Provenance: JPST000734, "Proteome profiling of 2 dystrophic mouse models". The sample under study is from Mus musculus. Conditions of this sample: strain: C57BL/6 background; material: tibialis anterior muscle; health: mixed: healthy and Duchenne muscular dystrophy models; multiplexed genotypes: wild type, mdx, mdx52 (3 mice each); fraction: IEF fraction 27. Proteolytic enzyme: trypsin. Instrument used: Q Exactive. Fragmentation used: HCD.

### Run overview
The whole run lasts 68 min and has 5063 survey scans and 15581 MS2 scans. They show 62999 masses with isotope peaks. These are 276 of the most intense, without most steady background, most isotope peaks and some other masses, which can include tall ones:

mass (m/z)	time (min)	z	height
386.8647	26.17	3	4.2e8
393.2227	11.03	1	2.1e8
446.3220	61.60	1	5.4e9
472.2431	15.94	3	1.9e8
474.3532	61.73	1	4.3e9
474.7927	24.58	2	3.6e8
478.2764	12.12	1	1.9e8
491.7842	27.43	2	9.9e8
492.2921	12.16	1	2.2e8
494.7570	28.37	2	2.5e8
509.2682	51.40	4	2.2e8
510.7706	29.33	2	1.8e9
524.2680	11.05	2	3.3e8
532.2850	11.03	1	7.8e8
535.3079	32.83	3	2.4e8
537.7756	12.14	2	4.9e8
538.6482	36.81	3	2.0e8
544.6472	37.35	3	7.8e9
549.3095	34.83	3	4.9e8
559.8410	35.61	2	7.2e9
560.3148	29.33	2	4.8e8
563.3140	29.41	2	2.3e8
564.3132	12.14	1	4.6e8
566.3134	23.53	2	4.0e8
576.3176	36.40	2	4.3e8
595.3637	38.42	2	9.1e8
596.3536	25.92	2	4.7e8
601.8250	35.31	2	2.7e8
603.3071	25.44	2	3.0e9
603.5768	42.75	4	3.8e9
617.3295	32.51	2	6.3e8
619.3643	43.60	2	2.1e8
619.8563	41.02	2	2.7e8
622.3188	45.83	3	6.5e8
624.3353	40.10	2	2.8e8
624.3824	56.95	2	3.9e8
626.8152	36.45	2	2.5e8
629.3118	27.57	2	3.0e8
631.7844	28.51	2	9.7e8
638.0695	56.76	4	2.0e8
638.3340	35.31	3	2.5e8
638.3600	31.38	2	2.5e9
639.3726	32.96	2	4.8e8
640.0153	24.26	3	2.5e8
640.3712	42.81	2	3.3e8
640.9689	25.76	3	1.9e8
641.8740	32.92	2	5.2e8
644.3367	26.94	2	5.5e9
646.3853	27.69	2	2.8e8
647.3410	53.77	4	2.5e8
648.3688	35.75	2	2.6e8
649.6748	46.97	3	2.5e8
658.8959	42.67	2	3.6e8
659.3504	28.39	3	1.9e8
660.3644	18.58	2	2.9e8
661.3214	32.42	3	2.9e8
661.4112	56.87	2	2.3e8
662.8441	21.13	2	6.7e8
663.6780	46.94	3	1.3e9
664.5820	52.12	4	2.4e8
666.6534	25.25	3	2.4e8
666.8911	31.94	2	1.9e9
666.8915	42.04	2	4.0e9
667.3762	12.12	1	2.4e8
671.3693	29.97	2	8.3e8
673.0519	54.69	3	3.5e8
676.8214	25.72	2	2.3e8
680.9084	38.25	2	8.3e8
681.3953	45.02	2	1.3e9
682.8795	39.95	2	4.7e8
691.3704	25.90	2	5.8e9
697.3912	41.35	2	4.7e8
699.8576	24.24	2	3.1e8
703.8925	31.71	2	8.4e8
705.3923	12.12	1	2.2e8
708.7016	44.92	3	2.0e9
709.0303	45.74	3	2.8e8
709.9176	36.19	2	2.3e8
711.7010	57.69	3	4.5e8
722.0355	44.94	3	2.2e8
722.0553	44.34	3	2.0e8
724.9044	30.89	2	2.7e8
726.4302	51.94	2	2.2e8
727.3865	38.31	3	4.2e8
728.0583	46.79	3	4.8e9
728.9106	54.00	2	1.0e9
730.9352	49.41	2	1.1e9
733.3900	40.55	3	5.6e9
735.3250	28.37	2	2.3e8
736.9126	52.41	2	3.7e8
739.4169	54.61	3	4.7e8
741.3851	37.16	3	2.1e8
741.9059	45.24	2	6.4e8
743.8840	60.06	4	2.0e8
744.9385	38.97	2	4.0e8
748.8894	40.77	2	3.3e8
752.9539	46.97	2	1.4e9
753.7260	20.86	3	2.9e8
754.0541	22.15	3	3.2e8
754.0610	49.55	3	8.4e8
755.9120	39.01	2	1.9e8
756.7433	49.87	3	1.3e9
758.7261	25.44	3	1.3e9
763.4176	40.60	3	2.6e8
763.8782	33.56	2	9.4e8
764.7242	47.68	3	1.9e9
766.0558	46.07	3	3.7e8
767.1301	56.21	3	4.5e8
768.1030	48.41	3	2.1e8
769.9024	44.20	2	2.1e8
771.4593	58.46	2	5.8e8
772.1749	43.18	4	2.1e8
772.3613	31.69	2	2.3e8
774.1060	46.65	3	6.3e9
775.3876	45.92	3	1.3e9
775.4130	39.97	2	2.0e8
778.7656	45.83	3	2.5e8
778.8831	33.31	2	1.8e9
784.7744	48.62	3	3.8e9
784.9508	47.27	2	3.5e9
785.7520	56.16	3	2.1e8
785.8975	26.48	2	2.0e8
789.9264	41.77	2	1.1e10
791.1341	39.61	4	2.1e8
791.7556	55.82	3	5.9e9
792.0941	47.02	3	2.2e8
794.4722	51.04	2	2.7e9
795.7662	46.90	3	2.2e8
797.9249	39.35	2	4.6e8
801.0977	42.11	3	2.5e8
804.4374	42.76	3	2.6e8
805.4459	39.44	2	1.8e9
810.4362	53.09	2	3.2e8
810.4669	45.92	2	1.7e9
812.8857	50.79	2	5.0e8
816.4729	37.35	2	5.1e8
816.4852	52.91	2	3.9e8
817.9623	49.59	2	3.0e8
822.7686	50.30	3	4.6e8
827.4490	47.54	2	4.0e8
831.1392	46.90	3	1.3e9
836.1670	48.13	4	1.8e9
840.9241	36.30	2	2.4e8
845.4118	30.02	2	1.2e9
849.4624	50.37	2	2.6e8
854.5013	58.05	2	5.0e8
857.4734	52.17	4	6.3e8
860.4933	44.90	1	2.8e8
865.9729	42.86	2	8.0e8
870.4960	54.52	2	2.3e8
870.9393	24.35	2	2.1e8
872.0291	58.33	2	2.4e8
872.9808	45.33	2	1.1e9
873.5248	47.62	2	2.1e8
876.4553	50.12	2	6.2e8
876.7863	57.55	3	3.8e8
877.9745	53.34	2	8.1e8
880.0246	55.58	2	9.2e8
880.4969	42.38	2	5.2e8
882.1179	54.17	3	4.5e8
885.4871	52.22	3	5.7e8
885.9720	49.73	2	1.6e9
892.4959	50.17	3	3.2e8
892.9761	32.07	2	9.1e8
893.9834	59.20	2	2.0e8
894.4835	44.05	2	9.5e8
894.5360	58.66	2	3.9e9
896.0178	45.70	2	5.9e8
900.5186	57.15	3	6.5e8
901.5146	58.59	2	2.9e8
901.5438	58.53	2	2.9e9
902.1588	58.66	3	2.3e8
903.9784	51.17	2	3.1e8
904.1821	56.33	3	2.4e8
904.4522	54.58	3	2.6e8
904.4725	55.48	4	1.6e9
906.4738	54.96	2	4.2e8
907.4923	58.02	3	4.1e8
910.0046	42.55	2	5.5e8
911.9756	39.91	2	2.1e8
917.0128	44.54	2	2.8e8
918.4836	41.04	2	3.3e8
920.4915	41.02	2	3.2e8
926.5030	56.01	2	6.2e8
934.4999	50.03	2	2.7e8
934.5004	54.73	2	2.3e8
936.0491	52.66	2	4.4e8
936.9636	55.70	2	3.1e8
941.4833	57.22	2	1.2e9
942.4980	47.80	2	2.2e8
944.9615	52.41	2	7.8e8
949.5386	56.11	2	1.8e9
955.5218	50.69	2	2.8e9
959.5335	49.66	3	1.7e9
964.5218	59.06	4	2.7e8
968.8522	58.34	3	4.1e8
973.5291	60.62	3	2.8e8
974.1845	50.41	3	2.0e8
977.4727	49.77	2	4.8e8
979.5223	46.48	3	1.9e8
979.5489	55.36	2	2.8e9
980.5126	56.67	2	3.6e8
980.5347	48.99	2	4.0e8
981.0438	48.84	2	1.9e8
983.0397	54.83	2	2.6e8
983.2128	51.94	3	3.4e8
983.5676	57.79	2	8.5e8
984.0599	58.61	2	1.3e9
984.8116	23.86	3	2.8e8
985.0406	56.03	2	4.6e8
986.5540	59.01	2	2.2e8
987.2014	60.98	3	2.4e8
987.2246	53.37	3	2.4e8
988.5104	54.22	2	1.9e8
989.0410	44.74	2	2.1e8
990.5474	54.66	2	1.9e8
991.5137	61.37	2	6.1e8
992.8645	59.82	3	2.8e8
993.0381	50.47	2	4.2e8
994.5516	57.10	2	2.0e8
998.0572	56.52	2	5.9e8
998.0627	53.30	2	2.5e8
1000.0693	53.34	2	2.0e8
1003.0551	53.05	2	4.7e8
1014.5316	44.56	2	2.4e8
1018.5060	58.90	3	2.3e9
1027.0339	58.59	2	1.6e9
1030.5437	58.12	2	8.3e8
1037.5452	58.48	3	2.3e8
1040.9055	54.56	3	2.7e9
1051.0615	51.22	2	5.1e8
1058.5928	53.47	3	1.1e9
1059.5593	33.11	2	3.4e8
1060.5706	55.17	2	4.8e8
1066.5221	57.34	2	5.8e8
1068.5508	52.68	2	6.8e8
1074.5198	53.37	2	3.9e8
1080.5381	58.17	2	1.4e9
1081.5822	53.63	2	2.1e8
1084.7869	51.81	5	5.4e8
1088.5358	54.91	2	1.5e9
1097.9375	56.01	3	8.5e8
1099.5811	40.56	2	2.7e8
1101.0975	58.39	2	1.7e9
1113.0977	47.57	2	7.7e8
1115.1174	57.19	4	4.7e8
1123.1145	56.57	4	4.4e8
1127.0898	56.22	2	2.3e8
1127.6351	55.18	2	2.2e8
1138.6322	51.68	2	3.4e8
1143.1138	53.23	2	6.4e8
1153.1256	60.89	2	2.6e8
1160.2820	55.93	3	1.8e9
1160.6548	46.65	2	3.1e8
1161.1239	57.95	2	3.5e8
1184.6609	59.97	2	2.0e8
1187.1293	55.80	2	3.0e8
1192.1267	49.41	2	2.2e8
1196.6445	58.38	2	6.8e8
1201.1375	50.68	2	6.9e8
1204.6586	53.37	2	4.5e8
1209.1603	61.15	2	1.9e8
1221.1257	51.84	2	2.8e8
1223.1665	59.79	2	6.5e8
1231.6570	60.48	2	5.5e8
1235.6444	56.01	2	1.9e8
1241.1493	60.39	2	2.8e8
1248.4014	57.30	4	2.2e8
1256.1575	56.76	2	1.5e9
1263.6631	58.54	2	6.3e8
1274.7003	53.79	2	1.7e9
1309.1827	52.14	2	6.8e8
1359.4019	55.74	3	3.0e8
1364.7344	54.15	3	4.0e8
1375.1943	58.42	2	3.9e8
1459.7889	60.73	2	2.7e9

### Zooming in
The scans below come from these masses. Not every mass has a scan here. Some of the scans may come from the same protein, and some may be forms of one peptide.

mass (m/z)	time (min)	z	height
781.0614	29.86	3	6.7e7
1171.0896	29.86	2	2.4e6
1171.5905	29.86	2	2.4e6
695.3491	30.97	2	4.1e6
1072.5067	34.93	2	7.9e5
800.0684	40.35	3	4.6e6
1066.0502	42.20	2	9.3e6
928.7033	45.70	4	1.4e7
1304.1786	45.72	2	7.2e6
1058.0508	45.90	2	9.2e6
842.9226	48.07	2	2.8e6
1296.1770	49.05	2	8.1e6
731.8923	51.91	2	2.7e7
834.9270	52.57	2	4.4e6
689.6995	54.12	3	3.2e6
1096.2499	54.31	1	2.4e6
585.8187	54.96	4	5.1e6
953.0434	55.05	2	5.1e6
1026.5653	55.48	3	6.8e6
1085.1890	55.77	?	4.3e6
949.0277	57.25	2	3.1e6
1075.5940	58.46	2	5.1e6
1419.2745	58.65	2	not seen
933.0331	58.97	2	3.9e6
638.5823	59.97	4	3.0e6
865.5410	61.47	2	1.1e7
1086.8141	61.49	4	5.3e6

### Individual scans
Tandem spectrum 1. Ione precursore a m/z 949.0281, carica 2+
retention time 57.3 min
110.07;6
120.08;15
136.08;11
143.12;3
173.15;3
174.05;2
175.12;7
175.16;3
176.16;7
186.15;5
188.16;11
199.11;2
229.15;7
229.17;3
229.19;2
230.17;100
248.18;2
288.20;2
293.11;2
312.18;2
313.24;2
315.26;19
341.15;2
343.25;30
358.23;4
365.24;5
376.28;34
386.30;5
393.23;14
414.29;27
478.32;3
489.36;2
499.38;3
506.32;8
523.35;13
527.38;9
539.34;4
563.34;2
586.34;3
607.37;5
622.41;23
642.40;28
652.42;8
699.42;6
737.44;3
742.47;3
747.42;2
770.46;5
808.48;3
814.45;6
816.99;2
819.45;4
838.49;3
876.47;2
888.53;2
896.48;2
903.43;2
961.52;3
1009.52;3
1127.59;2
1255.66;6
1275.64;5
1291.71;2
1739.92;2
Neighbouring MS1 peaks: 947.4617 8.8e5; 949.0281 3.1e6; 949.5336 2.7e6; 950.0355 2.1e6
Fragment ions:
  120.08 imm(F)
  230.17 tag ion
  315.26 a1
  343.25 b1
  376.28 y1
  386.30 a2
  414.29 b2
  499.38 a3
  506.32 y2-NH3
  523.35 y2
  527.38 b3
  622.41 y3
  642.40 b4
  699.42 b5
  737.44 y4
  742.47 a6
  770.46 b6
  808.48 y5
  1009.52 y6-NH3
  1127.59 y7
  1255.66 y9
  1275.64 b10
Match: (+229.16)-LALDGATW(+31.99)ADVFK(+229.16)
Probability correct: 90%

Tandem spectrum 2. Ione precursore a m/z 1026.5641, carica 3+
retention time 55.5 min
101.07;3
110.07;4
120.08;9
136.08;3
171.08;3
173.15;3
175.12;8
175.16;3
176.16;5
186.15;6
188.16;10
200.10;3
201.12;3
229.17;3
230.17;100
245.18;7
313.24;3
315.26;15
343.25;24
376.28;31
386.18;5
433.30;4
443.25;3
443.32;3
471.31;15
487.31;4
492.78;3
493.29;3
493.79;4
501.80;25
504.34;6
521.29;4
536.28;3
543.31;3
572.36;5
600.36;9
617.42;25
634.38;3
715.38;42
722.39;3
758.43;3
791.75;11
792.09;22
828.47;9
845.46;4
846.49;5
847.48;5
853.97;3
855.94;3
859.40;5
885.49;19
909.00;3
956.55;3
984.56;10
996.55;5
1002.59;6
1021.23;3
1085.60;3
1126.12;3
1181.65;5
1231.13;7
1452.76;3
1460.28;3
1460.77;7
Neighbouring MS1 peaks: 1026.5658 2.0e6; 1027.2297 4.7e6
Fragment ions:
  101.07 imm(Q)
  136.08 imm(Y)
  200.10 internal-AQ
  201.12 internal-VT
  230.17 tag ion
  315.26 a1
  343.25 b1
  376.28 y1
  386.18 internal-DRN
  443.32 a2
  471.31 b2
  487.31 y2-NH3
  493.29 y6-NH3^2
  493.79 y6-NH3^2 iso1
  501.80 y6^2
  504.34 y2
  572.36 a3
  600.36 b3
  617.42 y3
  715.38 b4
  828.47 b5
  846.49 y5
  885.49 b6
  909.00 y13-NH3^2
  984.56 b7
  1002.59 y6
  1085.60 b8
  1181.65 y19^2
Match: (+229.16)-LQEDLGVTSAQALQYLDRNDLQK(+229.16) at M+1
Probability correct: 99%

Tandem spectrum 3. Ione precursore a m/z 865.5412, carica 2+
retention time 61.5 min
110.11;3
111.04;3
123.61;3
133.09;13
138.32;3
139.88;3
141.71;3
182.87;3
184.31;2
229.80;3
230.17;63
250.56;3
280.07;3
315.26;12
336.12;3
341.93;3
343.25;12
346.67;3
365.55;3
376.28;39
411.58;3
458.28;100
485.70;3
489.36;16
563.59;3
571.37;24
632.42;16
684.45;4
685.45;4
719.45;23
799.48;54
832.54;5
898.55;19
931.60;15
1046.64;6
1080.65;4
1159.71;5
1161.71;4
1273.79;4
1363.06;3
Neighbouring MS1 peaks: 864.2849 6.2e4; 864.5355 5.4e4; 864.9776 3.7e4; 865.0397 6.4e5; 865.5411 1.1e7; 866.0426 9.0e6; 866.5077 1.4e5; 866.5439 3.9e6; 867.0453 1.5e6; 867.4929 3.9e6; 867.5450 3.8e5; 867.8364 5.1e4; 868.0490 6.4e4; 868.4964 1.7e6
Fragment ions:
  230.17 tag ion
  315.26 a1
  343.25 b1
  376.28 y1
  458.28 b2
  489.36 y2
  571.37 b3
  632.42 y3
  684.45 b4
  719.45 y4
  799.48 b5
  832.54 y5
  898.55 b6
  931.60 y6
  1046.64 y7
  1080.65 b8-H2O
  1159.71 y8
Match: (+229.16)-LDILDVLSE(+14.02)IK(+229.16)
Probability correct: 90%

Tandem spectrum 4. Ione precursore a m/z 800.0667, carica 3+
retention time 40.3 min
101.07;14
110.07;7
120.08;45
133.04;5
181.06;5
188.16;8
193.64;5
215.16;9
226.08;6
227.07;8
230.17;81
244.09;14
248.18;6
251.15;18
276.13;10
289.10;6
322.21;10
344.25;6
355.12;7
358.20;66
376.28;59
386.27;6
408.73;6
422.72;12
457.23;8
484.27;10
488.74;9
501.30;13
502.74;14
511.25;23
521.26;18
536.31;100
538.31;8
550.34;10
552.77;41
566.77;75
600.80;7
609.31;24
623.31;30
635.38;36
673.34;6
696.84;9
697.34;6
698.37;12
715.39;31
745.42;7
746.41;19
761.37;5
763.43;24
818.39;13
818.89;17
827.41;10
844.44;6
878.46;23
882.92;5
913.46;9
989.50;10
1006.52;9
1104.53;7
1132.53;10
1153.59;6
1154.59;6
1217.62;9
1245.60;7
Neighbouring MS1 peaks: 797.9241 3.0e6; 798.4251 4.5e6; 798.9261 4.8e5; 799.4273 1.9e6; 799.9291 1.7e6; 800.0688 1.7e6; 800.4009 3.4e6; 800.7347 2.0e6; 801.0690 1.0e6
Fragment ions:
  101.07 imm(Q)
  120.08 imm(F)
  133.04 imm(C(cam))
  193.64 b1^2
  230.17 tag ion
  244.09 internal-QD
  251.15 b2^2
  276.13 internal-FQ
  289.10 internal-C(+57.02)Q
  358.20 b4^2
  376.28 y1
  386.27 b1
  422.72 b5^2
  484.27 b2-NH3
  501.30 b2
  502.74 b6^2
  536.31 y2
  566.77 b7^2
  623.31 b8^2
  635.38 y3
  696.84 b9^2
  698.37 b4-NH3
  715.39 b4
  745.42 y4-H2O
  746.41 y4-NH3
  763.43 y4
  818.39 b11^2
  818.89 b11^2 iso1
  827.41 b5-NH3
  844.44 b5
  878.46 y5
  989.50 y6-NH3
  1006.52 y6
  1104.53 a7
  1132.53 b7
  1153.59 y7
  1154.59 y7 iso1
  1217.62 a8
  1245.60 b8
Match: (+229.16)-RDVDEC(+57.02)QLFQDQVC(+57.02)K(+229.16)
Probability correct: 99%

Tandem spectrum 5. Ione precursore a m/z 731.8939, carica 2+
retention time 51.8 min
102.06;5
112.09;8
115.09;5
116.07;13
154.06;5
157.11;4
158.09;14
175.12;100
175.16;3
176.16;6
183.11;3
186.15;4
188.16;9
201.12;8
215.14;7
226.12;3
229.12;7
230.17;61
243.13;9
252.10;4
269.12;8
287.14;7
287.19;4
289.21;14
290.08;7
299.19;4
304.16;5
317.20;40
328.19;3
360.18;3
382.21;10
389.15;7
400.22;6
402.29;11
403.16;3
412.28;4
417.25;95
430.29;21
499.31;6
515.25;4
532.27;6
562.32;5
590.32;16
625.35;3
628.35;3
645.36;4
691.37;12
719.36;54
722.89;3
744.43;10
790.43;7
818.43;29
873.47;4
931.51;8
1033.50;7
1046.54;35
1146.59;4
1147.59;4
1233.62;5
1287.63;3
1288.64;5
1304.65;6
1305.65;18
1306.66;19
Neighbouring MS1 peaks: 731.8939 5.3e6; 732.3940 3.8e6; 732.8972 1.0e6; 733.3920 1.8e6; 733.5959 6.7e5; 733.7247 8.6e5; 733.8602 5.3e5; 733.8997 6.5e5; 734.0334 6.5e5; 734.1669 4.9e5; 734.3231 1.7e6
Fragment ions:
  102.06 imm(E)
  112.09 imm(R-NH3)
  157.11 y1-H2O
  158.09 y1-NH3
  175.12 y1
  201.12 internal-EV-CO
  215.14 internal-LE-CO
  229.12 internal-EV
  230.17 tag ion
  243.13 internal-LE
  287.14 y2-NH3
  289.21 a1
  290.08 internal-C(+57.02)E
  304.16 y2
  317.20 b1
  328.19 internal-VLD
  389.15 internal-C(+57.02)EV
  400.22 y3-NH3
  402.29 a2
  403.16 internal-IC(+57.02)E
  412.28 b2-H2O
  417.25 y3
  430.29 b2
  515.25 y4-NH3
  532.27 y4
  562.32 a3
  590.32 b3
  645.36 y5
  691.37 a4
  719.36 b4
  722.89 precursor-H2O^2
  744.43 y6
  790.43 a5
  818.43 b5
  873.47 y7
  931.51 b6
  1033.50 y8
  1046.54 b7
  1146.59 y9
  1147.59 y9 iso1
Match: (+229.16)-SIC(+57.02)EVLDLER
Probability correct: 99%

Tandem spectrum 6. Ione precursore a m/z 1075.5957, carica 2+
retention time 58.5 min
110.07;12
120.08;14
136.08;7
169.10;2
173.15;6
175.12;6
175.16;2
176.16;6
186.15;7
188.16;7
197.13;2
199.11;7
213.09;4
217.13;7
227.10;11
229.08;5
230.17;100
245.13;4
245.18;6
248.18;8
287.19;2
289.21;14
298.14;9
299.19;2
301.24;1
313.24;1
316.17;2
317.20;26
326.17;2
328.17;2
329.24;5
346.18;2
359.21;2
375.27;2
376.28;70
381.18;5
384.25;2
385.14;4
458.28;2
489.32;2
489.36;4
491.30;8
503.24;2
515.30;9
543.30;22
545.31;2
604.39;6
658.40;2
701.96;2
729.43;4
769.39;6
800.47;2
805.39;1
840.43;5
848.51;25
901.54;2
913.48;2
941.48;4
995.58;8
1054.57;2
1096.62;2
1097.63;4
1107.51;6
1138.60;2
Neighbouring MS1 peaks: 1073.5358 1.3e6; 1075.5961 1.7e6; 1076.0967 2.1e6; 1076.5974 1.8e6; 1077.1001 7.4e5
Fragment ions:
  120.08 imm(F)
  199.11 internal-PE-CO
  217.13 internal-FP-CO
  227.10 internal-PE
  230.17 tag ion
  245.13 internal-FP
  289.21 a1
  298.14 internal-PEA
  317.20 b1
  328.17 internal-TFP-H2O
  346.18 internal-TFP
  376.28 y1
  491.30 y2
  515.30 a3
  543.30 b3
  604.39 y3
  769.39 b5
  840.43 b6
  848.51 y5
  913.48 a7
  941.48 b7
  995.58 y6
  1054.57 b8
  1096.62 y7
Match: (+229.16)-SPEPEATLTFPFLDK(+229.16)
Probability correct: 99%

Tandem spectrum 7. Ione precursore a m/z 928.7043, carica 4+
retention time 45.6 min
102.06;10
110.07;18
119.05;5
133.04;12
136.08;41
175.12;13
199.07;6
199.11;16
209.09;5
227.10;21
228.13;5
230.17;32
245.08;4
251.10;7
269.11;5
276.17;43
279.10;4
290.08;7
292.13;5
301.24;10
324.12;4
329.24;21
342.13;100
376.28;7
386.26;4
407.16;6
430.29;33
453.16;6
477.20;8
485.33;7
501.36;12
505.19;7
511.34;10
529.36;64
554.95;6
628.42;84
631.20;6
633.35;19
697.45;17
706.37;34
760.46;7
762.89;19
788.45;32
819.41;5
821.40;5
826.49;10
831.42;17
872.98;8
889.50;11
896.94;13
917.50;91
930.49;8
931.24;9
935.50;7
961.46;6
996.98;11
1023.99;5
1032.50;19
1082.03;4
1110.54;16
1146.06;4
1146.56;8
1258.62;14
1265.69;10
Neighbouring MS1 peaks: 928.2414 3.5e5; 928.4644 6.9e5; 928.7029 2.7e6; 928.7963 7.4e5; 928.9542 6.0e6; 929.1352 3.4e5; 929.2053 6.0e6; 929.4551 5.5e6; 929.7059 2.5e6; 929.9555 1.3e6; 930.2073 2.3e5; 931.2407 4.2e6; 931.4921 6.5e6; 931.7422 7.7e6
Fragment ions:
  102.06 imm(E)
  110.07 imm(H)
  133.04 imm(C(cam))
  136.08 imm(Y)
  175.12 y1
  199.11 internal-EP-CO
  209.09 internal-EP-H2O
  227.10 internal-EP
  228.13 internal-AGV
  230.17 tag ion
  245.08 internal-ED
  251.10 internal-DY-CO
  269.11 internal-MH
  276.17 y2
  279.10 internal-DY
  290.08 internal-C(+57.02)E
  292.13 internal-YAG
  301.24 a1
  324.12 internal-PED-H2O
  329.24 b1
  342.13 internal-PED
  407.16 internal-DYAG
  430.29 b2
  501.36 a3
  505.19 internal-PEDY
  511.34 b3-H2O
  529.36 b3
  628.42 b4
  633.35 y9^2
  706.37 y6
  760.46 a5
  762.89 y12^2
  788.45 b5
  821.40 y7
  831.42 y13^2
  889.50 a6
  896.94 y14^2
  917.50 b6
  961.46 y15^2
  996.98 y16^2
  1023.99 y17-NH3^2
  1032.50 y17^2
  1082.03 y18^2
  1110.54 y19^2
  1146.06 y20^2
  1146.56 y20^2 iso1
  1258.62 b9
  1265.69 y9
Match: (+229.16)-VTVVC(+57.02)EPEDYAGVAAEMHGSDSK(+229.16)DTSLETR
Probability correct: 99%

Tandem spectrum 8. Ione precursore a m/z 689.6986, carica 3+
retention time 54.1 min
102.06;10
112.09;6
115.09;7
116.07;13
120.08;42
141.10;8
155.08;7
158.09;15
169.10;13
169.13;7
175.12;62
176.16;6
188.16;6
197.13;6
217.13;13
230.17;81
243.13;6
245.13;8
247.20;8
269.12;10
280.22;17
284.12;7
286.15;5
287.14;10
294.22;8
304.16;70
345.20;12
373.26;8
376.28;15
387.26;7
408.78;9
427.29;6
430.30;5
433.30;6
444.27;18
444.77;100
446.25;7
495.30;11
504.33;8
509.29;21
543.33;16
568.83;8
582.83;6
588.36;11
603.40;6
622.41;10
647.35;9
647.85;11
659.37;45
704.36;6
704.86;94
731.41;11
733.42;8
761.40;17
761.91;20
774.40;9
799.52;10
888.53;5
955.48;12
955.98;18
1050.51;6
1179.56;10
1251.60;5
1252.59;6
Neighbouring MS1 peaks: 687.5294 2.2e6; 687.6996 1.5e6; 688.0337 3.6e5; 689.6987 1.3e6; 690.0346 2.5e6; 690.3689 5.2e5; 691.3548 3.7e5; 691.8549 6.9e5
Fragment ions:
  102.06 imm(E)
  112.09 imm(R-NH3)
  120.08 imm(F)
  158.09 y1-NH3
  175.12 y1
  230.17 tag ion
  243.13 internal-LE
  286.15 y2-H2O
  287.14 y2-NH3
  294.22 b1^2
  304.16 y2
  387.26 b2^2
  444.77 b3^2
  509.29 b4^2
  582.83 b5^2
  647.35 b6^2
  647.85 b6^2 iso1
  659.37 y5
  704.86 b7^2
  761.40 b8^2
  761.91 b8^2 iso1
  774.40 y6
  888.53 b3
  1050.51 y8
  1179.56 y9
Match: (+229.16)-K(+229.16)WDEFEDLLEER
Probability correct: 99%

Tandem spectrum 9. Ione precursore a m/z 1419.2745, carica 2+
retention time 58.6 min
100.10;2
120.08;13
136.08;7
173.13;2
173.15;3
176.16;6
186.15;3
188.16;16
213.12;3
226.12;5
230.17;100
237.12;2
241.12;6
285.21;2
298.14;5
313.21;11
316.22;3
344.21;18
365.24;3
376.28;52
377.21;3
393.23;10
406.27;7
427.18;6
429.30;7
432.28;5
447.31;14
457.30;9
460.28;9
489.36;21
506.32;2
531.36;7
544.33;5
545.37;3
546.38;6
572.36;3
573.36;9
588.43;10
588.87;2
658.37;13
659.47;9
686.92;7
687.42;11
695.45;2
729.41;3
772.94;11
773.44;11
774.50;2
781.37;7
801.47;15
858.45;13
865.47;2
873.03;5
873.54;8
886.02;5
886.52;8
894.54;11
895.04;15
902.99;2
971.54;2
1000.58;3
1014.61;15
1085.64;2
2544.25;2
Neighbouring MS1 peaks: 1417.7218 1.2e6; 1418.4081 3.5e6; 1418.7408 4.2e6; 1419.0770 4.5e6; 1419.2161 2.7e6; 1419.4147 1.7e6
Fragment ions:
  120.08 imm(F)
  230.17 tag ion
  316.22 a1
  344.21 b1
  376.28 y1
  429.30 a2
  447.31 y2
  457.30 b2
  544.33 b3
  546.38 y3
  658.37 b4
  659.47 y4
  729.41 b5
  858.45 b6
  971.54 b7
Match: (+229.16)-NLSNAEIC(+57.02)SVFLLDQNELVAK(+229.16) at M+2
Probability correct: 98%

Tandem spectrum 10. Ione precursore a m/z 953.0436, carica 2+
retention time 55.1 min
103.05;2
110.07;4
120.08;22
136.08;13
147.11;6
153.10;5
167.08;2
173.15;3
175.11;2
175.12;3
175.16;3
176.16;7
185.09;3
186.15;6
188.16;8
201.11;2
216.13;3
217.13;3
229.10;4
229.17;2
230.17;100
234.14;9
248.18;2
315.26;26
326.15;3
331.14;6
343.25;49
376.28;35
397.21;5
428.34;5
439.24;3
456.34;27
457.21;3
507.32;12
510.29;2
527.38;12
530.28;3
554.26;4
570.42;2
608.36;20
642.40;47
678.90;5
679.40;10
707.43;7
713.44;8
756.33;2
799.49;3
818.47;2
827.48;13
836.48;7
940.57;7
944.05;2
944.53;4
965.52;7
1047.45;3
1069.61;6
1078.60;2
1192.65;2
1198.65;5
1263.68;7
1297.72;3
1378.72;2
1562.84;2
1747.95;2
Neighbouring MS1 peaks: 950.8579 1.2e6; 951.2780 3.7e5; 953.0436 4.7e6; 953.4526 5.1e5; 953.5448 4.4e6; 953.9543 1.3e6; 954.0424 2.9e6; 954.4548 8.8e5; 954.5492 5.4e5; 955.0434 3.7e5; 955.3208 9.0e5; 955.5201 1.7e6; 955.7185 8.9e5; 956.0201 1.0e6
Fragment ions:
  230.17 tag ion
  315.26 a1
  343.25 b1
  376.28 y1
  428.34 a2
  456.34 b2
  507.32 y2
  527.38 b3
  608.36 y3
  642.40 b4
  707.43 y4
  713.44 b5
  799.49 a6
  818.47 y5-H2O
  827.48 b6
  836.48 y5
  940.57 b7
  944.05 precursor-H2O^2
  944.53 precursor-NH3^2
  965.52 y6
  1069.61 b8
  1078.60 y7
  1192.65 y8
  1198.65 b9
  1263.68 y9
  1297.72 b10
  1378.72 y10
  1562.84 y12
Match: (+229.16)-LLADANLEEVTMK(+229.16)
Probability correct: 99%

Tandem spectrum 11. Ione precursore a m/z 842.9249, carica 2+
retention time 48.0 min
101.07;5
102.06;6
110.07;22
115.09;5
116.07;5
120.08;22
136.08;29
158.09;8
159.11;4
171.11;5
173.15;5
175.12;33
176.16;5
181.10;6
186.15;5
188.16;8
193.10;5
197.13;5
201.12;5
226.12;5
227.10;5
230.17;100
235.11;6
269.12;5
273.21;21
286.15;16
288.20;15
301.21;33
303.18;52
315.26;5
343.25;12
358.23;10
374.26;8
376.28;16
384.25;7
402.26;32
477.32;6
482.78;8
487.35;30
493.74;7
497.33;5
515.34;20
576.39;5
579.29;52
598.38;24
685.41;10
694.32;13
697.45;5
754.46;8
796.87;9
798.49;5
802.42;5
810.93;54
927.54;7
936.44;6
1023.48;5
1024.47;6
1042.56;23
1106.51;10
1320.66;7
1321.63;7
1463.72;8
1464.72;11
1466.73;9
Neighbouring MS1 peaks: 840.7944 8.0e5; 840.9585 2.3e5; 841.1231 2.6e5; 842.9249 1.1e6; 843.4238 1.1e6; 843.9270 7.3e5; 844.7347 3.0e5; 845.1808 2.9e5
Fragment ions:
  101.07 imm(Q)
  102.06 imm(E)
  120.08 imm(F)
  158.09 y1-NH3
  175.12 y1
  201.12 internal-SL
  230.17 tag ion
  273.21 a1
  286.15 y2-NH3
  301.21 b1
  303.18 y2
  374.26 a2
  384.25 b2-H2O
  402.26 b2
  487.35 a3
  497.33 b3-H2O
  515.34 b3
  579.29 y4
  598.38 b4-CH4SO
  685.41 b5-CH4SO
  694.32 y5
  798.49 b6-CH4SO
  810.93 precursor-CH4SO^2
  927.54 b7-CH4SO
  936.44 y7
  1023.48 y8
  1024.47 y8 iso1
  1042.56 b8-CH4SO
  1106.51 y9-CH4SO
Match: (+229.16)-ATIM(+15.99)SLEDFEQR
Probability correct: 99%

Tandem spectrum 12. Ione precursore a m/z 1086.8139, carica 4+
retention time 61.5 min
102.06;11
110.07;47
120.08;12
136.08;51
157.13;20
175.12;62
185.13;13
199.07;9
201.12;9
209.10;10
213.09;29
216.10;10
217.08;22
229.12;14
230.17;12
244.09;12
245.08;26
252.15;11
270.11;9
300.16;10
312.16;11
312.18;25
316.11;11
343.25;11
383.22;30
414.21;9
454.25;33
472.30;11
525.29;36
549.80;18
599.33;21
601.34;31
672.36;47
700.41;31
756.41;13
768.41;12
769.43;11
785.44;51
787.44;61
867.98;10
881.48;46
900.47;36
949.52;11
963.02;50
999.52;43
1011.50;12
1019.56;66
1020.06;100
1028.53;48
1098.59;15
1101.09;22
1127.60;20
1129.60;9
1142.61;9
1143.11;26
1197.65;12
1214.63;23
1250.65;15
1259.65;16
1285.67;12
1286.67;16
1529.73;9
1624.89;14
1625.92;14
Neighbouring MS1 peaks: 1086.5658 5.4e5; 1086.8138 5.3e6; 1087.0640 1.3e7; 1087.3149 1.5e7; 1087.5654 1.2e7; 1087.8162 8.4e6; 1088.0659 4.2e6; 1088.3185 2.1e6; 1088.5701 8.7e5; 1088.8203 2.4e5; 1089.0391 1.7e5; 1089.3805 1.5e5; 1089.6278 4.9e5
Fragment ions:
  102.06 imm(E)
  110.07 imm(H)
  120.08 imm(F)
  136.08 imm(Y)
  157.13 internal-IA-CO
  175.12 y1
  185.13 internal-IA
  199.07 internal-SE-H2O
  201.12 internal-EV-CO
  209.10 internal-AH
  213.09 internal-PD
  216.10 internal-SQ
  217.08 internal-SE
  229.12 internal-EV
  230.17 tag ion
  244.09 internal-QD
  245.08 internal-DE
  300.16 internal-ALD
  312.16 internal-PDV
  312.18 y2
  316.11 internal-DEA
  343.25 b1
  383.22 y3
  414.21 internal-LHY
  454.25 y4
  472.30 b2
  525.29 y5
  601.34 b3
  672.36 y6
  700.41 b4
  768.41 y7-NH3
  769.43 b5-H2O
  785.44 y7
  787.44 b5
  881.48 b14^2
  900.47 y8
  963.02 b15^2
  999.52 b7
  1011.50 y9-NH3
  1019.56 b16^2
  1020.06 b16^2 iso1
  1028.53 y9
  1098.59 b8
  1101.09 b17^2
  1127.60 y10
  1142.61 b18-H2O^2
  1143.11 b18-NH3^2
  1197.65 b9
  1214.63 y11
  1250.65 b20-H2O^2
  1259.65 b20^2
  1285.67 y12
  1286.67 y12 iso1
  1529.73 y14
  1624.89 b13
Match: (+229.16)-LEEVSPDVVSQVLHYLYTSEIALDEASVQDLFAAAHR
Probability correct: 99%

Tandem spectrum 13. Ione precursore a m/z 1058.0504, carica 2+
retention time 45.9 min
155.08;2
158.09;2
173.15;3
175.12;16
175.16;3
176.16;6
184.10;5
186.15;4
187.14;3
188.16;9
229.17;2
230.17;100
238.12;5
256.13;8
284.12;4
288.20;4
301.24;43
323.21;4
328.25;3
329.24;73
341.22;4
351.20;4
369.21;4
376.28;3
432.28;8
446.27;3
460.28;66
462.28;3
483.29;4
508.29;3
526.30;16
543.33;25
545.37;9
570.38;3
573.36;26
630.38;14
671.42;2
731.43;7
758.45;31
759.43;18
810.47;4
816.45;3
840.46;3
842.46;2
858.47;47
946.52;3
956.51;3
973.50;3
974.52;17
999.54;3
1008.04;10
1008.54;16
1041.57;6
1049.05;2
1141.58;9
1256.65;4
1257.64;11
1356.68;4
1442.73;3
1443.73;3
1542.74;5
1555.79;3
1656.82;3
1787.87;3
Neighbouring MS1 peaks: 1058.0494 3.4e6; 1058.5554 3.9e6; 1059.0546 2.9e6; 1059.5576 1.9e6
Fragment ions:
  155.08 internal-PG
  158.09 y1-NH3
  175.12 y1
  230.17 tag ion
  238.12 internal-PGT-H2O
  256.13 internal-PGT
  284.12 internal-PAD
  288.20 y2
  301.24 a1
  329.24 b1
  369.21 internal-PGTI
  432.28 a2
  446.27 y4
  460.28 b2
  526.30 y5-NH3
  543.33 y5
  545.37 a3
  573.36 b3
  630.38 b4
  731.43 a5
  759.43 b5
  840.46 y7-H2O
  842.46 b6-H2O
  858.47 y7
  946.52 a7
  956.51 b7-H2O
  973.50 y8
  974.52 b7
  1049.05 precursor-H2O^2
  1141.58 y10
  1257.64 b10
  1356.68 y12
  1542.74 y14
Match: (+229.16)-VMLGETNPADSK(+100.02)PGTIR
Probability correct: 60%
Other contenders: other (confidence 40%)

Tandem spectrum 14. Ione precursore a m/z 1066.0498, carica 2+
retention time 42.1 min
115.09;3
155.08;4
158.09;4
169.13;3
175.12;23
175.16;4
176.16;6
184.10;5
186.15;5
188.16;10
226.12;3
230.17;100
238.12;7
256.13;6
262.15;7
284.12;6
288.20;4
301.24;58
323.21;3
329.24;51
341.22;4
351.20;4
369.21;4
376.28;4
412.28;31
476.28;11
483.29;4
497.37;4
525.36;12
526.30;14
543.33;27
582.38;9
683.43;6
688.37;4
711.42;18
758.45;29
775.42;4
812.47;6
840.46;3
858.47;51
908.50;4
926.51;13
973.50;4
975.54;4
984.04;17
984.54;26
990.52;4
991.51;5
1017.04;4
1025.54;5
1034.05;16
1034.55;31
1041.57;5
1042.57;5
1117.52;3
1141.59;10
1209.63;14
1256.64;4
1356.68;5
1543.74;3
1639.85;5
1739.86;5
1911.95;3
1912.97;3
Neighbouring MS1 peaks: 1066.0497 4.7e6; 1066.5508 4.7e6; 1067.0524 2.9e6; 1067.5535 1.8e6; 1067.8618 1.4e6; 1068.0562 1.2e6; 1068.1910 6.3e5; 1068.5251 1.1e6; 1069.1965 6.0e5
Fragment ions:
  158.09 y1-NH3
  175.12 y1
  230.17 tag ion
  238.12 internal-PGT-H2O
  256.13 internal-PGT
  284.12 internal-PAD
  288.20 y2
  301.24 a1
  329.24 b1
  369.21 internal-PGTI
  412.28 b2-CH4SO
  476.28 b2
  525.36 b3-CH4SO
  526.30 y5-NH3
  543.33 y5
  582.38 b4-CH4SO
  711.42 b5-CH4SO
  775.42 b5
  812.47 b6-CH4SO
  840.46 y7-H2O
  858.47 y7
  926.51 b7-CH4SO
  973.50 y8
  990.52 b7
  991.51 b7 iso1
  1034.05 precursor-CH4SO^2
  1034.55 precursor-CH4SO^2 iso1
  1141.59 y10
  1209.63 b10-CH4SO
  1356.68 y12
Match: (+229.16)-VM(+15.99)LGETNPADSK(+100.02)PGTIR
Probability correct: 90%

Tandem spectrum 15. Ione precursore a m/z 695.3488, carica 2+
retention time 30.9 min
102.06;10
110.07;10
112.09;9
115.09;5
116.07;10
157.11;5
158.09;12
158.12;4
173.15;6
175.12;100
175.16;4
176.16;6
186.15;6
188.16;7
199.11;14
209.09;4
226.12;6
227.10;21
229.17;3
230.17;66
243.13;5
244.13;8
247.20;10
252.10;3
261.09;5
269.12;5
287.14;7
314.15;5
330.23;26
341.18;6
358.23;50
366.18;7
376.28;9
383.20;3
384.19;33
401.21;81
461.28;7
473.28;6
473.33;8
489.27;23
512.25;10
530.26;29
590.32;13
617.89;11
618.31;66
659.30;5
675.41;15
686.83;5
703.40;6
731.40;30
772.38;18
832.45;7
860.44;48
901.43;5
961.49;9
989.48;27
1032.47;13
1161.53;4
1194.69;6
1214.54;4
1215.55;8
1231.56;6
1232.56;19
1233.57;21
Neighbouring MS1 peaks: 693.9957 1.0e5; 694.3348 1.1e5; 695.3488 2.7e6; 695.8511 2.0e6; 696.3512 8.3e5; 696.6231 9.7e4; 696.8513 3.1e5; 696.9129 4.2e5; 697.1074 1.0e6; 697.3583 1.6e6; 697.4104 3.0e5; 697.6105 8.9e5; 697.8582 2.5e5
Fragment ions:
  102.06 imm(E)
  112.09 imm(R-NH3)
  157.11 y1-H2O
  158.09 y1-NH3
  175.12 y1
  199.11 internal-EP-CO
  209.09 internal-EP-H2O
  227.10 internal-EP
  230.17 tag ion
  243.13 internal-EI
  261.09 internal-ME
  287.14 y2-NH3
  330.23 a1
  358.23 b1
  383.20 y3-H2O
  384.19 y3-NH3
  401.21 y3
  461.28 a2
  489.27 b2
  512.25 y4-H2O
  530.26 y4
  590.32 a3
  618.31 b3
  659.30 y5
  686.83 precursor-NH3^2
  703.40 a4
  731.40 b4
  772.38 y6
  832.45 a5
  860.44 b5
  901.43 y7
  961.49 a6
  989.48 b6
  1032.47 y8
Match: (+229.16)-QMEIEEPER
Probability correct: 99%

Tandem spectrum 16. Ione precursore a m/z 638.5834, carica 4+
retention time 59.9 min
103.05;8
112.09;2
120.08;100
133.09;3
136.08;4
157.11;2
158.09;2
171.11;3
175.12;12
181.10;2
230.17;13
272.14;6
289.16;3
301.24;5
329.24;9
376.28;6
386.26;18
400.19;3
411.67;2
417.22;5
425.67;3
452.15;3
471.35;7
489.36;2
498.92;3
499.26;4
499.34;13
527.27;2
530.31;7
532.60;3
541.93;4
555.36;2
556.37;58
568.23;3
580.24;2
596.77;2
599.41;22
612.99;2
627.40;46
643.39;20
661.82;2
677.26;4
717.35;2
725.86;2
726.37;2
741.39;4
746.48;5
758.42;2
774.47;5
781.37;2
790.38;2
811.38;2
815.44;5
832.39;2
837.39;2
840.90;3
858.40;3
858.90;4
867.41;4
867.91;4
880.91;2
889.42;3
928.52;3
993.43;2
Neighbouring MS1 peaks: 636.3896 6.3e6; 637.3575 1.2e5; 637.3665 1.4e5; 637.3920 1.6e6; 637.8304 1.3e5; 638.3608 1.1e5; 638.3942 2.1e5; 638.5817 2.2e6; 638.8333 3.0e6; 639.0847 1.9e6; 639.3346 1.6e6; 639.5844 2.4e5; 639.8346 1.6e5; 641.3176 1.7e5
Fragment ions:
  112.09 imm(R-NH3)
  120.08 imm(F)
  157.11 y1-H2O
  158.09 y1-NH3
  171.11 internal-GI
  175.12 y1
  230.17 tag ion
  272.14 y2-NH3
  289.16 y2
  301.24 a1
  329.24 b1
  386.26 b2
  400.19 y3-NH3
  417.22 y3
  471.35 a3
  499.34 b3
  530.31 y4
  556.37 b4
  596.77 y10-NH3^2
  599.41 a5
  627.40 b5
  643.39 y5
  661.82 y11^2
  717.35 y12-NH3^2
  725.86 y12^2
  726.37 y12^2 iso1
  741.39 y6-NH3
  746.48 a6
  758.42 y6
  774.47 b6
  781.37 y13-H2O^2
  790.38 y13^2
  815.44 y7
  832.39 y14-NH3^2
  840.90 y14^2
  880.91 y15-NH3^2
  889.42 y15^2
  928.52 y8
Match: (+229.16)-VGIGAFPTEQINEIGDLLQNR and a potassium ion in place of a proton (+37.956 Da), position not fixed by the fragments
Probability correct: 90%

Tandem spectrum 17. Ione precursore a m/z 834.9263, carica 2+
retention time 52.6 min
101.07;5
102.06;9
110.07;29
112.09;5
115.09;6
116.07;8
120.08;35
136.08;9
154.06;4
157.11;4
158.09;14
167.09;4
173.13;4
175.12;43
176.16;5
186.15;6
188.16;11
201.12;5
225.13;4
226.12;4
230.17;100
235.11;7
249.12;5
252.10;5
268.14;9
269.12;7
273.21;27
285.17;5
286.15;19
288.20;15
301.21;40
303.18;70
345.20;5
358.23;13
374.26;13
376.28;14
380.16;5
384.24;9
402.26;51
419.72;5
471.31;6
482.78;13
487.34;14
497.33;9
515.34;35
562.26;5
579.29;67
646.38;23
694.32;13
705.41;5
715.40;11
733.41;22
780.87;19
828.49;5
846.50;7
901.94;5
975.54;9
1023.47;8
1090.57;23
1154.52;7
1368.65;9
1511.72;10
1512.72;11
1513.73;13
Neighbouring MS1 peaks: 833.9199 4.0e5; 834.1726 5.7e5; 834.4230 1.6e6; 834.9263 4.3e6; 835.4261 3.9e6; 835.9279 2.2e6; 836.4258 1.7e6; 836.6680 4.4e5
Compared with scan 11, this peptide measures about 16.00 Da lighter. Recurring here: scan 11's b1, b2, b3, y1, y2, y4, y5 and y8.
Fragment ions:
  101.07 imm(Q)
  102.06 imm(E)
  112.09 imm(R-NH3)
  120.08 imm(F)
  157.11 y1-H2O
  158.09 y1-NH3
  173.13 internal-SL-CO
  175.12 y1
  201.12 internal-SL
  230.17 tag ion
  273.21 a1
  285.17 y2-H2O
  286.15 y2-NH3
  301.21 b1
  303.18 y2
  374.26 a2
  384.24 b2-H2O
  402.26 b2
  487.34 a3
  497.33 b3-H2O
  515.34 b3
  562.26 y4-NH3
  579.29 y4
  646.38 b4
  694.32 y5
  705.41 a5
  715.40 b5-H2O
  733.41 b5
  828.49 b6-H2O
  846.50 b6
  975.54 b7
  1023.47 y8
  1090.57 b8
  1154.52 y9
  1368.65 y11
Match: (+229.16)-ATIMSLEDFEQR
Probability correct: 99%

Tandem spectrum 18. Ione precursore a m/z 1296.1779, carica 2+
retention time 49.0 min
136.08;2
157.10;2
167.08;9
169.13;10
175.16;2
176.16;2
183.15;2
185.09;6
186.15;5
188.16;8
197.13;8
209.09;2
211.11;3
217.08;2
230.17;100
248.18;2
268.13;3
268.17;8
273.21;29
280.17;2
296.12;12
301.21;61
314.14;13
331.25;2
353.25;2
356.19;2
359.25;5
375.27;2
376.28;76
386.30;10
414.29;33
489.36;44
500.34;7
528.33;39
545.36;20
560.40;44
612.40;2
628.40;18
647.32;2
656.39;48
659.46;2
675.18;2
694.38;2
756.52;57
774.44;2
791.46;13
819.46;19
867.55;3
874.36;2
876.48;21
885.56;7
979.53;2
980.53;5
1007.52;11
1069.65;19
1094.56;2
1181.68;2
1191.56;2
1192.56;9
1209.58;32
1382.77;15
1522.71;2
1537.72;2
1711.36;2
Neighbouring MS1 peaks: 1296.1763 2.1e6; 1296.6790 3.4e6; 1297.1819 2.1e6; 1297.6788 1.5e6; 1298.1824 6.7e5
Fragment ions:
  136.08 imm(Y)
  157.10 internal-PS-CO
  167.08 internal-PS-H2O
  169.13 internal-PV-CO
  185.09 internal-PS
  197.13 internal-PV
  217.08 internal-SE
  230.17 tag ion
  268.17 internal-PVA
  273.21 a1
  296.12 internal-PSE-H2O
  301.21 b1
  314.14 internal-PSE
  356.19 internal-LNQ
  359.25 y1-NH3
  376.28 y1
  386.30 a2
  414.29 b2
  489.36 y2
  500.34 a3
  528.33 b3
  560.40 y3
  628.40 a4
  656.39 b4
  659.46 y4
  756.52 y5
  791.46 a5
  819.46 b5
  867.55 y6-H2O
  876.48 b6
  885.56 y6
  979.53 a7
  1007.52 b7
  1069.65 y8
  1094.56 b8
  1191.56 b9-H2O
  1192.56 b9-NH3
  1209.58 b9
  1382.77 y11
  1522.71 b12
Match: (+229.16)-ALNQYGMSDPSEPSEPVALK(+229.16)
Probability correct: 99%

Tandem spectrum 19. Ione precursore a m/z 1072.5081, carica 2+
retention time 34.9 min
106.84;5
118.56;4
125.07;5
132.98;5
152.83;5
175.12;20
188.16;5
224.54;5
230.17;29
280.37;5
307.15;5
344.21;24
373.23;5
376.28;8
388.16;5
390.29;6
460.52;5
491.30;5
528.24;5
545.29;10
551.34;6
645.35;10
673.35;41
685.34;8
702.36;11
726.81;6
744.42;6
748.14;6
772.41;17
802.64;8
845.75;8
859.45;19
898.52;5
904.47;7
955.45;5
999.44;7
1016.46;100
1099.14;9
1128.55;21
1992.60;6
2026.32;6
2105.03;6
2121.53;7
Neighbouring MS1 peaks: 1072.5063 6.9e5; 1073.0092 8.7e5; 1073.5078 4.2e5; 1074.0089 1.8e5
Fragment ions:
  175.12 y1
  230.17 tag ion
  344.21 b1
  528.24 internal-PPGFE
  545.29 b3
  645.35 a4
  673.35 b4
  685.34 y6-NH3
  702.36 y6
  744.42 a5
  772.41 b5
  859.45 b6
  999.44 y9-NH3
  1016.46 y9
  1128.55 b9
Match: (+229.16)-NSNQVSGPN(+0.98)GPC(+57.02)PPGFER
Probability correct: 80%
Other contenders: other (confidence 20%)

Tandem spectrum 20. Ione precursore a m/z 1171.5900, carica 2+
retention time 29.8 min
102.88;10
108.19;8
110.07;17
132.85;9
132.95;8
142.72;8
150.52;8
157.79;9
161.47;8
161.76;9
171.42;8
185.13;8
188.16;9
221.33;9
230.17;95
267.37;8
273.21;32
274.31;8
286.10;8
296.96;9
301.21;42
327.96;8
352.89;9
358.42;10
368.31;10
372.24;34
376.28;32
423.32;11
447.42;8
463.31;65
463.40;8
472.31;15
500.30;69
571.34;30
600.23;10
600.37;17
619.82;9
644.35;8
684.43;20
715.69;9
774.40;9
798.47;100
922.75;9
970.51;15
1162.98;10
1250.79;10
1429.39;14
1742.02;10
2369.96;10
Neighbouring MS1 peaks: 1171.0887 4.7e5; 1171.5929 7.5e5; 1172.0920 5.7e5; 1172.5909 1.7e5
Fragment ions:
  110.07 imm(H)
  185.13 internal-AL
  230.17 tag ion
  273.21 a1
  301.21 b1
  372.24 b2
  376.28 y1
  463.31 y2
  472.31 a3
  500.30 b3
  571.34 b4
  600.37 y3
  684.43 b5
  798.47 y5
  970.51 y7
Match: (+229.16)-AAQALEGGEEADGDPTHSK(+229.16) at M+1
Probability correct: 99%

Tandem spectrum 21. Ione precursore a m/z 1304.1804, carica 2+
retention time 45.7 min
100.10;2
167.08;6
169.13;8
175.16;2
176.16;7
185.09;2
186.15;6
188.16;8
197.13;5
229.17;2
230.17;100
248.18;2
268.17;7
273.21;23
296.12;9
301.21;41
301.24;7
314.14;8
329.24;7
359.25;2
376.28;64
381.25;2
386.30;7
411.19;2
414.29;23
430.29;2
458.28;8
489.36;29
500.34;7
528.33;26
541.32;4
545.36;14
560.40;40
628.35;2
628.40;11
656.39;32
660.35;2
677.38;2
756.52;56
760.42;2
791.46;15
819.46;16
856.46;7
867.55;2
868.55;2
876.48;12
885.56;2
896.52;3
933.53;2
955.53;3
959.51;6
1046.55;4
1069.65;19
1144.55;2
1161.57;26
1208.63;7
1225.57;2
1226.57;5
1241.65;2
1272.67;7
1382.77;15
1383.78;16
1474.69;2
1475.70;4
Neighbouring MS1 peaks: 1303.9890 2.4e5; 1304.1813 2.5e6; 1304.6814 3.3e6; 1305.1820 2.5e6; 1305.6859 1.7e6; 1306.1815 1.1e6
Relative to scan 18, this peptide measures about 16.01 Da heavier. The peaks in common include that scan's b6, y1, y2, y3, y5, y6, y8 and y11. Shifted by that mass: that scan's b9 to 1225.57.
Fragment ions:
  167.08 internal-PS-H2O
  169.13 internal-PV-CO
  185.09 internal-PS
  197.13 internal-PV
  230.17 tag ion
  268.17 internal-PVA
  273.21 a1
  296.12 internal-PSE-H2O
  301.21 b1
  314.14 internal-PSE
  359.25 y1-NH3
  376.28 y1
  381.25 internal-PVAL
  386.30 a2
  411.19 internal-PSEP
  414.29 b2
  489.36 y2
  500.34 a3
  528.33 b3
  560.40 y3
  628.40 a4
  656.39 b4
  756.52 y5
  791.46 a5
  819.46 b5
  867.55 y6-H2O
  876.48 b6
  885.56 y6
  959.51 b7-CH4SO
  1046.55 b8-CH4SO
  1069.65 y8
  1161.57 b9-CH4SO
  1225.57 b9
  1382.77 y11
  1383.78 y11 iso1
Match: (+229.16)-ALNQYGM(+15.99)SDPSEPSEPVALK(+229.16)
Probability correct: 99%

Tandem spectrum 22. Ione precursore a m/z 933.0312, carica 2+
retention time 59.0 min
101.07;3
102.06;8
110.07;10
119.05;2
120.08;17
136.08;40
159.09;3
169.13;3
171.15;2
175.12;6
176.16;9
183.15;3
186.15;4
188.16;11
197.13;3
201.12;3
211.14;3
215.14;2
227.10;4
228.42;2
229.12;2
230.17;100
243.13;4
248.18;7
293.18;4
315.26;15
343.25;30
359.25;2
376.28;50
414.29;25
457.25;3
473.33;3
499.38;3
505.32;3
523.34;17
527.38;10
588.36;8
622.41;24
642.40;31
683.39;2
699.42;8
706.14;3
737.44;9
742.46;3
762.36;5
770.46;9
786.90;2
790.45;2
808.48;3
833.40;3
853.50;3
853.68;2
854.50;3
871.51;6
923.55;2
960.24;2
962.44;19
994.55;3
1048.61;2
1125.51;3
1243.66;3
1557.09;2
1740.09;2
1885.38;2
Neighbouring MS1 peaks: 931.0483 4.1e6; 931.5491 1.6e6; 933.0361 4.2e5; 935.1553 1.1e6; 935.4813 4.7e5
Relative to scan 1, the neutral mass is about 31.99 Da lighter. Shared peaks include scan 1's b4, b5, b6, y1, y2, y3, y4 and y5. Moved by the same mass: that scan's b10 to 1243.66.
Fragment ions:
  120.08 imm(F)
  159.09 imm(W)
  201.12 internal-LD-CO
  229.12 internal-LD
  230.17 tag ion
  315.26 a1
  343.25 b1
  359.25 y1-NH3
  376.28 y1
  414.29 b2
  499.38 a3
  523.34 y2
  527.38 b3
  622.41 y3
  642.40 b4
  699.42 b5
  737.44 y4
  742.46 a6
  770.46 b6
  808.48 y5
  853.50 b7-H2O
  871.51 b7
  994.55 y6
  1243.66 b10
Match: (+229.16)-LALDGATWADVFK(+229.16)
Probability correct: 99%

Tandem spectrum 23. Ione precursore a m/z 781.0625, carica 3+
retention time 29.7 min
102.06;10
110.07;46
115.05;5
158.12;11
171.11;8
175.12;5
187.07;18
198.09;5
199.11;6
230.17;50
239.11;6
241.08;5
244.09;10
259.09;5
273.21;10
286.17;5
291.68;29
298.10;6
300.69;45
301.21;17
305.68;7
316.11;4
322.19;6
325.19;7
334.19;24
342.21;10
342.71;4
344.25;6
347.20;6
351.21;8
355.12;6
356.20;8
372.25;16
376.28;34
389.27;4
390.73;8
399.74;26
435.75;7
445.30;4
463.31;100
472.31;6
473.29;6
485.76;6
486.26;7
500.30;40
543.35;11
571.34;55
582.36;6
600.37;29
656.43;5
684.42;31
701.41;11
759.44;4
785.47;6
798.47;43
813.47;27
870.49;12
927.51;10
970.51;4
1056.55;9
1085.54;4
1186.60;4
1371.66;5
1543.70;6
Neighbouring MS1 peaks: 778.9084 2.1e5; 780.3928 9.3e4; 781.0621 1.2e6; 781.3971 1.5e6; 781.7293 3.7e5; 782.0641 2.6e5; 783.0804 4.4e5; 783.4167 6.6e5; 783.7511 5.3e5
Fragment ions:
  102.06 imm(E)
  110.07 imm(H)
  115.05 internal-GG
  171.11 internal-PT-CO
  187.07 internal-EG
  199.11 internal-PT
  230.17 tag ion
  239.11 internal-TH
  241.08 internal-EE-H2O
  244.09 internal-EGG
  259.09 internal-EE
  273.21 a1
  291.68 y3-H2O^2
  298.10 internal-GEE-H2O
  300.69 y3^2
  301.21 b1
  316.11 internal-GEE
  342.21 y4-H2O^2
  344.25 a2
  351.21 y4^2
  372.25 b2
  376.28 y1
  390.73 y5-H2O^2
  399.74 y5^2
  445.30 y2-H2O
  463.31 y2
  472.31 a3
  485.76 y7^2
  486.26 y7^2 iso1
  500.30 b3
  543.35 a4
  571.34 b4
  582.36 y3-H2O
  600.37 y3
  656.43 a5
  684.42 b5
  701.41 y4
  785.47 a6
  798.47 y5
  813.47 b6
  870.49 b7
  927.51 b8
  970.51 y7
  1056.55 b9
  1085.54 y8
  1371.66 b12
  1543.70 b14
Match: (+229.16)-AAQALEGGEEADGDPTHSK(+229.16)
Probability correct: 99%

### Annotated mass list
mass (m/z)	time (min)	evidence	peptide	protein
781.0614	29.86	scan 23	(+229.16)-AAQALEGGEEADGDPTHSK(+229.16)	Scn4a
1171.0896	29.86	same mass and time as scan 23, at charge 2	(+229.16)-AAQALEGGEEADGDPTHSK(+229.16)	Scn4a
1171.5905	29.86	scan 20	(+229.16)-AAQALEGGEEADGDPTHSK(+229.16) at M+1	Scn4a
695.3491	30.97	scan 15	(+229.16)-QMEIEEPER	Scn4a
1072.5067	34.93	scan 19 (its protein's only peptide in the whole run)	(+229.16)-NSNQVSGPN(+0.98)GPC(+57.02)PPGFER (uncertain)	Ltbp4, if the peptide is right (rests on one peptide)
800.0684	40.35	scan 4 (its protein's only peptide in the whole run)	(+229.16)-RDVDEC(+57.02)QLFQDQVC(+57.02)K(+229.16)	Ltbp4 (rests on one peptide)
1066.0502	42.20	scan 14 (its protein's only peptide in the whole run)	(+229.16)-VM(+15.99)LGETNPADSK(+100.02)PGTIR	Nme2 (or a close relative) (rests on one peptide)
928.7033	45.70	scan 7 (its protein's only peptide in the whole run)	(+229.16)-VTVVC(+57.02)EPEDYAGVAAEMHGSDSK(+229.16)DTSLETR	Atic (rests on one peptide)
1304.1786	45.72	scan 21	(+229.16)-ALNQYGM(+15.99)SDPSEPSEPVALK(+229.16)	Myom3
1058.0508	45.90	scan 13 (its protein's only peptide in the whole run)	(+229.16)-VMLGETNPADSK(+100.02)PGTIR (uncertain)	Nme2 (or a close relative), if the peptide is right (rests on one peptide)
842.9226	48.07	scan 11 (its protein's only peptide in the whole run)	(+229.16)-ATIM(+15.99)SLEDFEQR	Nde1 (rests on one peptide)
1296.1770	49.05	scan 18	(+229.16)-ALNQYGMSDPSEPSEPVALK(+229.16)	Myom3
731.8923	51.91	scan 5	(+229.16)-SIC(+57.02)EVLDLER	Dek
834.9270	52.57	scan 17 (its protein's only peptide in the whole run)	(+229.16)-ATIMSLEDFEQR	Nde1 (rests on one peptide)
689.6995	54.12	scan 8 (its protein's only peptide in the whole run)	(+229.16)-K(+229.16)WDEFEDLLEER	Gnpat (rests on one peptide)
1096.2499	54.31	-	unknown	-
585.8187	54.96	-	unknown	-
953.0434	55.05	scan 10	(+229.16)-LLADANLEEVTMK(+229.16)	Dek
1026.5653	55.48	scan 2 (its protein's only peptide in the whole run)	(+229.16)-LQEDLGVTSAQALQYLDRNDLQK(+229.16) at M+1	Gvin1 (rests on one peptide)
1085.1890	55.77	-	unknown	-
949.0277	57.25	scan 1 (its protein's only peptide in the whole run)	(+229.16)-LALDGATW(+31.99)ADVFK(+229.16)	Plbd2 (rests on one peptide)
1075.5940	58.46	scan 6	(+229.16)-SPEPEATLTFPFLDK(+229.16)	Limch1
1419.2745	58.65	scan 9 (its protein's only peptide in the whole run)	(+229.16)-NLSNAEIC(+57.02)SVFLLDQNELVAK(+229.16) at M+2	Pde2a (rests on one peptide)
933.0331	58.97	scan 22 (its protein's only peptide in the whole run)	(+229.16)-LALDGATWADVFK(+229.16)	Plbd2 (rests on one peptide)
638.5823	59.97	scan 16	(+229.16)-VGIGAFPTEQINEIGDLLQNR, carrying a potassium ion in place of a proton (+37.956 Da) at an undetermined site	Adss1
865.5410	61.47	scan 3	(+229.16)-LDILDVLSE(+14.02)IK(+229.16)	Adss1
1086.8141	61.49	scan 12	(+229.16)-LEEVSPDVVSQVLHYLYTSEIALDEASVQDLFAAAHR	Klhl40

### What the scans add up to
- Scans 3 and 16: 2 peptides of Adenylosuccinate synthetase isozyme 1 (Adss1, P28650). These scans cover residues 305-325 and 364-374 of its 457 residues.
- Scans 5 and 10: 2 peptides of Protein DEK (Dek, Q7TNV0). These scans cover residues 163-172 and 337-349 of its 380 residues.
- Scans 15, 20 and 23: 2 peptides of Sodium channel protein type 4 subunit alpha (Scn4a, Q9ER60). These scans cover residues 44-52 and 481-499 of its 1841 residues.